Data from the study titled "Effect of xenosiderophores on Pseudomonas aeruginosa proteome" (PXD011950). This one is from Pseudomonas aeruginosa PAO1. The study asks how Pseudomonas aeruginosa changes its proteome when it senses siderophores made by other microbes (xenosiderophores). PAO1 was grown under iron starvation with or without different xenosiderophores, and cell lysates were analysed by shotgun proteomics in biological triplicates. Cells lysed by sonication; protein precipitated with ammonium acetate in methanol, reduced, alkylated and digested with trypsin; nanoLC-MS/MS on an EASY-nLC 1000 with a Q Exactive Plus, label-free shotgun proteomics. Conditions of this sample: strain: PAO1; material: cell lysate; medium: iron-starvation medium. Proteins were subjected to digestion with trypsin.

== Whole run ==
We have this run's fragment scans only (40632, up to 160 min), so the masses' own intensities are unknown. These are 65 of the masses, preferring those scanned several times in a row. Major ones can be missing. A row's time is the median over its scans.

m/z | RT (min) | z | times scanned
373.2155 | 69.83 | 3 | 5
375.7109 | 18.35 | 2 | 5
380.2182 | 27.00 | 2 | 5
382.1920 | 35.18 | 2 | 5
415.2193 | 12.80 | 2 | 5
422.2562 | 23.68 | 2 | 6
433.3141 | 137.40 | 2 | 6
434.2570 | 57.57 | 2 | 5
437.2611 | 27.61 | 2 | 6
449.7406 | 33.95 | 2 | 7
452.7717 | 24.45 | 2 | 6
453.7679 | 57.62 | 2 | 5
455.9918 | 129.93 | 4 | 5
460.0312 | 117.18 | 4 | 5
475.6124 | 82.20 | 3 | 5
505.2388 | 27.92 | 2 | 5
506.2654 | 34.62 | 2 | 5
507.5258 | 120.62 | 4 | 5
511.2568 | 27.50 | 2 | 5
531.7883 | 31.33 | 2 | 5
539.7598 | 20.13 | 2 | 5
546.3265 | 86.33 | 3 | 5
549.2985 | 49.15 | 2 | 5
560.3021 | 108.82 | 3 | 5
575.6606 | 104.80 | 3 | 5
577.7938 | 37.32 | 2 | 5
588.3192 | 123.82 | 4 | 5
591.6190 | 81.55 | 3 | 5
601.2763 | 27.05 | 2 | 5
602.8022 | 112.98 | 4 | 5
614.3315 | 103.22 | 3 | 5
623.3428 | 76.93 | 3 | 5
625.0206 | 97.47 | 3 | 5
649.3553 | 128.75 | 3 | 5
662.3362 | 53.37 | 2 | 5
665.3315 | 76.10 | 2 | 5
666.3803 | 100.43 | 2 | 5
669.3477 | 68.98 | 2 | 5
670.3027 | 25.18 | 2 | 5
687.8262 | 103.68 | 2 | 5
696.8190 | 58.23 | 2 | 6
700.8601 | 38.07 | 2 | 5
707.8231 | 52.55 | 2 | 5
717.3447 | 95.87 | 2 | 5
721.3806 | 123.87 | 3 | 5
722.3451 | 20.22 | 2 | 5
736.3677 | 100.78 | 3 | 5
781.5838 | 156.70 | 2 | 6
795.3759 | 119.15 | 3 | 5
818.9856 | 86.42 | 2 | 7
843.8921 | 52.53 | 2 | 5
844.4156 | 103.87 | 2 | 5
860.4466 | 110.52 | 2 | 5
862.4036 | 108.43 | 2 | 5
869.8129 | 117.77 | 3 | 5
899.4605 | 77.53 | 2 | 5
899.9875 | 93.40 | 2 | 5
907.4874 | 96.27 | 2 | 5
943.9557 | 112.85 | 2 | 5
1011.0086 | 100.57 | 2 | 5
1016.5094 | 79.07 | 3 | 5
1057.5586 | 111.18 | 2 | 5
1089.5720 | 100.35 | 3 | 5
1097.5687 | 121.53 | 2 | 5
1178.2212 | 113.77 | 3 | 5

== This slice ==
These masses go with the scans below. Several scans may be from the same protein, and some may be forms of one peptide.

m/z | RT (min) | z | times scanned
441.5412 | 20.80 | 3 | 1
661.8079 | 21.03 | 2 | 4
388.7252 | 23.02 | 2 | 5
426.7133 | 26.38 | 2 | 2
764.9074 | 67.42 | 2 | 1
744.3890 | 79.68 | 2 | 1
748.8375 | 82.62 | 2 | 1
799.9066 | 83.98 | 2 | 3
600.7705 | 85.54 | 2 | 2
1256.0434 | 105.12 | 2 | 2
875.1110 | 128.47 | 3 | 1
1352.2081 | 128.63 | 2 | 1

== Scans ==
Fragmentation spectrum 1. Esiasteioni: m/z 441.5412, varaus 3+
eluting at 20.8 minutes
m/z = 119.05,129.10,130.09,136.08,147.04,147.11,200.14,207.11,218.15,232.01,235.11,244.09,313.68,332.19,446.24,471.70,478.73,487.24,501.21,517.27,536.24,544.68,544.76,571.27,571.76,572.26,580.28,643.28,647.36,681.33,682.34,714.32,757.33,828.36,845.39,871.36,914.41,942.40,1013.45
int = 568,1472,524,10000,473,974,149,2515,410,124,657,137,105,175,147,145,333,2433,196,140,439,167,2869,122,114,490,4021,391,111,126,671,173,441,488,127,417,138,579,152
Annotation: y1 at 147.11 | y2 at 218.15 | y3 at 332.19 | y4 at 446.24 | y5 at 517.27 | y10 2+ at 487.24 | y11 2+ at 544.76 | y12 2+ at 580.28 | b2 at 235.11 | y1-H2O at 129.10 | y1-NH3 at 130.09 | y2-H2O at 200.14 | y10-NH3 2+ at 478.73 | y11-NH3 2+ at 536.24 | y12-H2O 2+ at 571.27 | y12-NH3 2+ at 571.76 | a2 at 207.11 | internal-ADG at 244.09 | imm. Y at 136.08
Candidates: {"YADGRGDAANNAK": 0.99}
Source protein: dITP/XTP pyrophosphatase (PA0387, Q9I6A8)

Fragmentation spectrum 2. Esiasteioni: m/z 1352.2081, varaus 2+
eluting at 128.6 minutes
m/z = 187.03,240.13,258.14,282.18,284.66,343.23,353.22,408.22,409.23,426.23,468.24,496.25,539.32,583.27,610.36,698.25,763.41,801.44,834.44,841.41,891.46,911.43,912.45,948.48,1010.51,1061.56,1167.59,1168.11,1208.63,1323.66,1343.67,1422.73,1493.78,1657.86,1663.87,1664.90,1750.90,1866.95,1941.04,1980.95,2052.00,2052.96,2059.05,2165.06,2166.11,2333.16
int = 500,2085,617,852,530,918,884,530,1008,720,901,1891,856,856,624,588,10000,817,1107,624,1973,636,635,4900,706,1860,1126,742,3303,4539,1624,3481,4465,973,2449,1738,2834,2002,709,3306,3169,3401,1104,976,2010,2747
Annotation: y4 at 496.25 | y7 at 763.41 | y8 at 834.44 | y9 at 891.46 | y10 at 948.48 | y11 at 1061.56 | y12 at 1208.63 | y13 at 1323.66 | y14 at 1422.73 | y15 at 1493.78 | y17 at 1663.87 | y18 at 1750.90 | y20 at 1980.95 | y21 at 2052.00 | y22 at 2165.06 | y24 at 2333.16 | b3 at 258.14 | b6 at 539.32 | b3-H2O at 240.13 | b4-H2O at 353.22 | prec-NH3 2+ at 1343.67 | internal-LPA at 282.18 | internal-PALAD at 468.24 | internal-PALADD at 583.27
Candidates: {"LSGLPALADDSGLAVDFLGGAPGIYSAR": 0.50, "ISGLPALADDSGLAVDFLGGAPGIYSAR": 0.50}
The sequence fits with Ile and with Leu.
Source protein: dITP/XTP pyrophosphatase (PA0387, Q9I6A8)

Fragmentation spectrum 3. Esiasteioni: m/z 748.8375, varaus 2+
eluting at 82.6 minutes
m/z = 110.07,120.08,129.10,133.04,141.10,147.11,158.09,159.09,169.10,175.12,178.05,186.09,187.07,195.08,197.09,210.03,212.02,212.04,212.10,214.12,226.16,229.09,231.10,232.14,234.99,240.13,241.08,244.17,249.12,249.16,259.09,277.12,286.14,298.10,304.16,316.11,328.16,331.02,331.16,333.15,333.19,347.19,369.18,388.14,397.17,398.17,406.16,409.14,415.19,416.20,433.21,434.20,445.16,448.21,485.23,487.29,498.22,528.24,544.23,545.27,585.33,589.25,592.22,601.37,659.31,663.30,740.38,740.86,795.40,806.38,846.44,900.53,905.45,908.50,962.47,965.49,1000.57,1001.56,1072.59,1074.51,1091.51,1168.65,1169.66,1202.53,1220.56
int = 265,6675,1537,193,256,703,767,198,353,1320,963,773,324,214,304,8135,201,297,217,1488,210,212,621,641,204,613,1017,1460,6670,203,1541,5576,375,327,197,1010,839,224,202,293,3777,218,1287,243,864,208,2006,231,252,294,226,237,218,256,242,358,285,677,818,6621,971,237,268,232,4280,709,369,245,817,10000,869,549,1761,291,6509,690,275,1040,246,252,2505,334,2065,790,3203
Annotation: y1 at 175.12 | y2 at 232.14 | y3 at 333.19 | y4 at 448.21 | y5 at 545.27 | y6 at 659.31 | y7 at 806.38 | y8 at 905.45 | y9 at 962.47 | y10 at 1091.51 | y11 at 1220.56 | b2 at 277.12 | b3 at 406.16 | y1-NH3 at 158.09 | y5-NH3 at 528.24 | a2 at 249.12 | internal-EG at 187.07 | internal-NP at 212.10 | internal-EE-CO at 231.10 | internal-EE-H2O at 241.08 | internal-EE at 259.09 | internal-EGV at 286.14 | internal-EEG-H2O at 298.10 | internal-GVF at 304.16 | internal-EEG at 316.11 | internal-EGVF at 433.21 | imm. F at 120.08
Candidates: {"FEEEGVFNPDTGR": 0.99}
Source protein: oligopeptidase A (prlC, Q9I765)

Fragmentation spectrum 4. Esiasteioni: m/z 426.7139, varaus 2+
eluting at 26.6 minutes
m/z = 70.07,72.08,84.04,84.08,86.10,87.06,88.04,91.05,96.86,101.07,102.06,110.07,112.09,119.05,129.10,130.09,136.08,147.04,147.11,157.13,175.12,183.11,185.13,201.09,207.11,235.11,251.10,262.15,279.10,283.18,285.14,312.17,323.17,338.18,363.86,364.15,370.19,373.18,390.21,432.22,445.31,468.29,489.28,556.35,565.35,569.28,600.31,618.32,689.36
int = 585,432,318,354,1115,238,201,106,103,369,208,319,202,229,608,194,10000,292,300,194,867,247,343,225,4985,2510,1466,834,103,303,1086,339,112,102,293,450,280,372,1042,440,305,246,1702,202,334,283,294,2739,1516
Annotation: y1 at 175.12 | y2 at 262.15 | y3 at 390.21 | y4 at 489.28 | y5 at 618.32 | y6 at 689.36 | b2 at 235.11 | b3 at 364.15 | y3-NH3 at 373.18 | y5-H2O at 600.31 | a2 at 207.11 | internal-AE at 201.09 | imm. V at 72.08 | imm. E-H2O at 84.04 | imm. Q at 101.07 | imm. E at 102.06 | imm. R-NH3 at 112.09 | imm. Y at 136.08
Candidates: {"YAEVQSR": 0.99}
Source protein: oligopeptidase A (prlC, Q9I765)

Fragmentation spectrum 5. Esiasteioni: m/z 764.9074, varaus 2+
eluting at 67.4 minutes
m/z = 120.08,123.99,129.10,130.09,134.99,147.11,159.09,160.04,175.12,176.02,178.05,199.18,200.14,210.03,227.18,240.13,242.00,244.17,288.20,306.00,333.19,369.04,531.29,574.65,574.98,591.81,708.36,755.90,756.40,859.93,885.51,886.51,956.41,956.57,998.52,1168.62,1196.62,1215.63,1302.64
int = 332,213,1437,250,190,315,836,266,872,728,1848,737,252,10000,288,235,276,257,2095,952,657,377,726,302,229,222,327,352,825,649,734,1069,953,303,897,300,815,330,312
Annotation: y1 at 147.11 | y2 at 333.19 | y4 at 531.29 | y10 at 1302.64 | y11 2+ at 708.36 | b2 at 227.18 | b8 at 998.52 | b10 at 1196.62 | y1-H2O at 129.10 | y1-NH3 at 130.09 | a2 at 199.18 | a10 at 1168.62 | prec-H2O 2+ at 755.90 | prec-NH3 2+ at 756.40 | imm. W at 159.09
Candidates: {"LLETQREQPTWK": 0.75}
Source protein: oligopeptidase A (prlC, Q9I765), if the peptide is right

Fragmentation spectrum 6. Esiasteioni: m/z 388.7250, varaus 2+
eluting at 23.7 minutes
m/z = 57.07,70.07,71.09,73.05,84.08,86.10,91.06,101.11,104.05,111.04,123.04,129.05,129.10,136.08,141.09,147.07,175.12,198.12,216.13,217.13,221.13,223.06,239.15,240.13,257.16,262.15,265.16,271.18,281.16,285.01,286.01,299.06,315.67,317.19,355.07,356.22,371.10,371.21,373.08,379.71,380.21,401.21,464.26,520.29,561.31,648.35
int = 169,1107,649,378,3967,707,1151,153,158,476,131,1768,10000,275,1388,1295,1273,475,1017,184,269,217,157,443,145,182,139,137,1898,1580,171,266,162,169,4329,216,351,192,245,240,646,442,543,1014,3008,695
Annotation: y1 at 175.12 | y3 at 317.19 | y4 at 464.26 | y5 at 561.31 | y5 2+ at 281.16 | b2 at 216.13 | b2-H2O at 198.12 | prec-NH3 2+ at 380.21 | imm. P at 70.07 | imm. K-NH3 at 84.08 | imm. K at 101.11
Candidates: {"SKPFAAR": 0.85}
Source protein: oligopeptidase A (prlC, Q9I765)

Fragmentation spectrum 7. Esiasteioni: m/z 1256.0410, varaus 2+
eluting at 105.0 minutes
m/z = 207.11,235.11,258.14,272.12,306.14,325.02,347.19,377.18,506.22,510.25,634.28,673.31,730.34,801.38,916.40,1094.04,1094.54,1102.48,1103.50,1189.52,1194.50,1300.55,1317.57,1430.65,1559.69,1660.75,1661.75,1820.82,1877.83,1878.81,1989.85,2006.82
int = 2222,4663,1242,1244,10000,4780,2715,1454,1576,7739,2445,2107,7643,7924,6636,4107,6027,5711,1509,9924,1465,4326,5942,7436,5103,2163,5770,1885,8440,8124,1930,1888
Annotation: y3 at 347.19 | y4 at 510.25 | y5 at 673.31 | y6 at 730.34 | y7 at 801.38 | y8 at 916.40 | y9 at 1102.48 | y10 at 1189.52 | y11 at 1317.57 | y12 at 1430.65 | y13 at 1559.69 | y14 at 1660.75 | b2 at 235.11 | b3 at 306.14 | b4 at 377.18 | b5 at 506.22 | b6 at 634.28 | b11 at 1194.50 | y2-H2O at 258.14 | y11-NH3 at 1300.55 | a2 at 207.11 | internal-AAE at 272.12
Candidates: {"AYAAEQGC(cam)TELQSWDAGYYAEK": 0.99}
Source protein: oligopeptidase A (prlC, Q9I765)

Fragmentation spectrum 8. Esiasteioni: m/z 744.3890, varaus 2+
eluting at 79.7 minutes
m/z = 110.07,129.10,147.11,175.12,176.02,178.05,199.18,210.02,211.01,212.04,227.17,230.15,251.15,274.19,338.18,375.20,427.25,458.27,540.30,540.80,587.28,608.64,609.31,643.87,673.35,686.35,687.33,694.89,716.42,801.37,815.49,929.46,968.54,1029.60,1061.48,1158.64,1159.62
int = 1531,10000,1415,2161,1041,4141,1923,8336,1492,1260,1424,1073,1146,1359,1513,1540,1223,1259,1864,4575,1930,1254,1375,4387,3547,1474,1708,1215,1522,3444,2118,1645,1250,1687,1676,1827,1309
Annotation: y1 at 175.12 | y3 at 375.20 | y5 at 587.28 | y6 at 686.35 | y7 at 801.37 | y8 at 929.46 | y12 2+ at 687.33 | b2 at 227.17 | b4 at 427.25 | a2 at 199.18
Candidates: {"LLEAMKDVPDAER selected as M+1": 0.90}
Source protein: dITP/XTP pyrophosphatase (PA0387, Q9I6A8)

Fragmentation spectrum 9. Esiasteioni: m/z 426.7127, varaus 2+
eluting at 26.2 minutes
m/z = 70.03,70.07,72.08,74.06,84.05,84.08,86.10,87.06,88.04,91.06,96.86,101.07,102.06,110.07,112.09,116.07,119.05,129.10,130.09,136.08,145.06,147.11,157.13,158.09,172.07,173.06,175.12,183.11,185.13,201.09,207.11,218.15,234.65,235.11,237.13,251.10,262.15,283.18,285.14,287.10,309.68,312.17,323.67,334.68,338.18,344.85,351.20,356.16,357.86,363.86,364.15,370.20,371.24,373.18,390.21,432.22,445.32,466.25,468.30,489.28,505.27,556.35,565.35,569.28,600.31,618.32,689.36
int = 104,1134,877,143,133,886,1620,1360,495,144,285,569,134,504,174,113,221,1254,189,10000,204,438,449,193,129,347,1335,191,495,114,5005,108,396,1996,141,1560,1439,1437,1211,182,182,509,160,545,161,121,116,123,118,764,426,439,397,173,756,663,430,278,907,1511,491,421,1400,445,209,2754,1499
The same precursor as scan 4 and at about the same time. The peaks in common include scan 4's b2, b3, y1, y2, y3, y4, y5 and y6.
Annotation: y1 at 175.12 | y2 at 262.15 | y3 at 390.21 | y4 at 489.28 | y5 at 618.32 | y6 at 689.36 | b2 at 235.11 | b3 at 364.15 | y1-NH3 at 158.09 | y3-NH3 at 373.18 | y5-H2O at 600.31 | a2 at 207.11 | internal-AE at 201.09 | imm. V at 72.08 | imm. E-H2O at 84.05 | imm. Q at 101.07 | imm. E at 102.06 | imm. R-NH3 at 112.09 | imm. Y at 136.08
Candidates: {"YAEVQSR": 0.99}
Source protein: oligopeptidase A (prlC, Q9I765)
Further peaks fit a co-eluting peptide: DGNPPPVR/2 at m/z 426.22, with b2 at 173.06 | b3 at 287.10 | y3 at 371.24 | y4 at 468.30 | y5 at 565.35

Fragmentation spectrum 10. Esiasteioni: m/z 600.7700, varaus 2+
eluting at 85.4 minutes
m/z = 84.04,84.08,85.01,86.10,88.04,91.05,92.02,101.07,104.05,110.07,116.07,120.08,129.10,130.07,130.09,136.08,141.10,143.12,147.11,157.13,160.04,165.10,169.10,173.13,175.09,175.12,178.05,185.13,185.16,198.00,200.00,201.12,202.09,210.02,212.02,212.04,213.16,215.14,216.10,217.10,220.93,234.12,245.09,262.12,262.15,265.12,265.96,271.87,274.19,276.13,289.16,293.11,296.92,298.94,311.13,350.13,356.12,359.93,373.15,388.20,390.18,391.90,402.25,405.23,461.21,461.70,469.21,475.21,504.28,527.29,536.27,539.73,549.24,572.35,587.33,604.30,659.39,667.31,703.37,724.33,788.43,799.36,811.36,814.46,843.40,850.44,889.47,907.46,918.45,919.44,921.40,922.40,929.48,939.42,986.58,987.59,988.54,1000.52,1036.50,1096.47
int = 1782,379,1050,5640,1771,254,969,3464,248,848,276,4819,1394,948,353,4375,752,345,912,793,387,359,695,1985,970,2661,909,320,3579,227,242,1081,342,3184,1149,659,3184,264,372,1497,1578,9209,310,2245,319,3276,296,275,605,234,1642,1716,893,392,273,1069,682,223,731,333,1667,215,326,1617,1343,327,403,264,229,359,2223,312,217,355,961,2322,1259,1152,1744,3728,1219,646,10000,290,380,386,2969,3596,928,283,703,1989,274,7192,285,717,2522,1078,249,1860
Annotation: y1 at 175.12 | y2 at 274.19 | y3 at 405.23 | y4 at 536.27 | y5 at 667.31 | y6 at 724.33 | y7 at 811.36 | y8 at 939.42 | b2 at 262.12 | b3 at 390.18 | y3-NH3 at 388.20 | y8-H2O at 921.40 | y8-NH3 at 922.40 | y8-H2O 2+ at 461.21 | y8-NH3 2+ at 461.70 | b2-NH3 at 245.09 | b3-NH3 at 373.15 | a2 at 234.12 | imm. Q-NH3 at 84.04 | imm. Q at 101.07 | imm. M at 104.05 | imm. F at 120.08
Candidates: {"NFQSGMMMVR": 0.99}
Source protein: oligopeptidase A (prlC, Q9I765)

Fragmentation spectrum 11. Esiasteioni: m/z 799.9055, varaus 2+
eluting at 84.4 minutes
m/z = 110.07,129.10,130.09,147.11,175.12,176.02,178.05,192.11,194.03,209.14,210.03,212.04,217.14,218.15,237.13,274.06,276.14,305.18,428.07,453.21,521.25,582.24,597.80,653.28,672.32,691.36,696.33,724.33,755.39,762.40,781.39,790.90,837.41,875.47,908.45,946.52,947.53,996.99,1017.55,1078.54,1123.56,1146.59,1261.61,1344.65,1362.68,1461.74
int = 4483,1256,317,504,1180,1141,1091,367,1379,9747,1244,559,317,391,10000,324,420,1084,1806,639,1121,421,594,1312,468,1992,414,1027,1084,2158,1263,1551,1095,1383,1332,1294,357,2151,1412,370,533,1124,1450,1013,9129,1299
Annotation: y1 at 147.11 | y2 at 218.15 | y3 at 305.18 | y5 at 521.25 | y7 at 691.36 | y8 at 762.40 | y9 at 875.47 | y10 at 946.52 | y11 at 1017.55 | y12 at 1146.59 | y13 at 1261.61 | y14 at 1362.68 | y15 at 1461.74 | b2 at 237.13 | b4 at 453.21 | b5 at 582.24 | b6 at 653.28 | b7 at 724.33 | b8 at 837.41 | b9 at 908.45 | b11 at 1078.54 | y1-H2O at 129.10 | y1-NH3 at 130.09 | y14-H2O at 1344.65 | a2 at 209.14 | a7 at 696.33 | prec-H2O 2+ at 790.90 | imm. H at 110.07
Candidates: {"HVTDEAALAGLTDSAK": 0.99}
Source protein: oligopeptidase A (prlC, Q9I765)

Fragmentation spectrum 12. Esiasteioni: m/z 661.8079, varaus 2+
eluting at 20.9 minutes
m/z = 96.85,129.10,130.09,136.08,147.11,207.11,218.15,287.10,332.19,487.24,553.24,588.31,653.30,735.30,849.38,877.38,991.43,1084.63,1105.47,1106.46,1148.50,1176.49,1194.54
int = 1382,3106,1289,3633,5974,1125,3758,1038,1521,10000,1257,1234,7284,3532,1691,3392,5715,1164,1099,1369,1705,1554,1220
Same neutral mass as scan 1, in a different charge state and at about the same time. Shared peaks include scan 1's y1, y2, y3 and y10 2+.
Annotation: y1 at 147.11 | y2 at 218.15 | y3 at 332.19 | y6 at 588.31 | y10 2+ at 487.24 | b7 at 735.30 | b9 at 877.38 | b10 at 991.43 | b11 at 1105.47 | b11 2+ at 553.24 | b12 at 1176.49 | y1-H2O at 129.10 | y1-NH3 at 130.09 | a2 at 207.11 | a9 at 849.38 | a12 at 1148.50 | prec-NH3 2+ at 653.30 | imm. Y at 136.08 | b11 isotope at 1106.46
Candidates: {"YADGRGDAANNAK": 0.99}
Source protein: dITP/XTP pyrophosphatase (PA0387, Q9I6A8)

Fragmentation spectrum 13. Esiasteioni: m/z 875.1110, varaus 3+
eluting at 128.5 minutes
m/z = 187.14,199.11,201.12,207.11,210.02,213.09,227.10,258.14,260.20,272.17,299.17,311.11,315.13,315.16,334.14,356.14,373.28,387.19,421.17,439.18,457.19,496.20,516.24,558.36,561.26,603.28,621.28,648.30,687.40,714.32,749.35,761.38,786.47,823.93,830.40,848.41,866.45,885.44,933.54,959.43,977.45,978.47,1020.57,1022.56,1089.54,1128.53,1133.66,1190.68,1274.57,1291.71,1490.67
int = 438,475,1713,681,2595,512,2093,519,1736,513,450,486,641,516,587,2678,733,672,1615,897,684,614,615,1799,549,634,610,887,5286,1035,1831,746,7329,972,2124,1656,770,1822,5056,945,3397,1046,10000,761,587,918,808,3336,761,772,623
Annotation: y2 at 260.20 | y3 at 373.28 | y3 2+ at 187.14 | y5 at 558.36 | y6 at 687.40 | y7 at 786.47 | y8 at 933.54 | y9 at 1020.57 | y10 at 1133.66 | y11 at 1190.68 | y12 at 1291.71 | y15 2+ at 823.93 | b2 at 201.12 | b3 at 258.14 | b4 at 387.19 | b6 at 621.28 | b7 at 749.35 | b8 at 848.41 | b9 at 977.45 | b14 at 1490.67 | b5-H2O at 516.24 | b6-H2O at 603.28 | b8-H2O at 830.40 | b9-H2O at 959.43 | internal-EP-CO at 199.11 | internal-EP at 227.10 | internal-ENA at 315.13 | internal-SQV at 315.16 | internal-GEF at 334.14 | internal-EPE at 356.14 | internal-GEFS at 421.17 | internal-PEET at 457.19
Candidates: {"SIGEFSQVEPEETGLSFVENAILK": 0.99}
Source protein: dITP/XTP pyrophosphatase (PA0387, Q9I6A8)

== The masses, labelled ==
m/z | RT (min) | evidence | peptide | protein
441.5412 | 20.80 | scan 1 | YADGRGDAANNAK | PA0387
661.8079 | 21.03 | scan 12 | YADGRGDAANNAK | PA0387
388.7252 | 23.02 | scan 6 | SKPFAAR | prlC
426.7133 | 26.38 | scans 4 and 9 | YAEVQSR | prlC
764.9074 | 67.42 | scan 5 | LLETQREQPTWK (uncertain) | prlC, if the peptide is right
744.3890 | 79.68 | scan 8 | LLEAMKDVPDAER selected as M+1 | PA0387
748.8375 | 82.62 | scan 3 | FEEEGVFNPDTGR | prlC
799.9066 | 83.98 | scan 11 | HVTDEAALAGLTDSAK | prlC
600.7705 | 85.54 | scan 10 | NFQSGMMMVR | prlC
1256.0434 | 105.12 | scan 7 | AYAAEQGC(cam)TELQSWDAGYYAEK | prlC
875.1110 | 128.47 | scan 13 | SIGEFSQVEPEETGLSFVENAILK | PA0387
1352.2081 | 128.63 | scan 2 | LSGLPALADDSGLAVDFLGGAPGIYSAR (I or L uncertain) | PA0387

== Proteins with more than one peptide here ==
- Scans 1, 2, 8, 12 and 13: 4 peptides of dITP/XTP pyrophosphatase (PA0387, Q9I6A8). These scans cover residues 32-55 and 62-115 of its 197 residues.
- Scans 3, 4, 6, 7, 9, 10 and 11: 6 peptides of oligopeptidase A (prlC, Q9I765). These scans cover residues 154-160, 182-197, 307-313, 320-341, 541-550 and 626-638 of its 681 residues. Scan 5 may belong here too.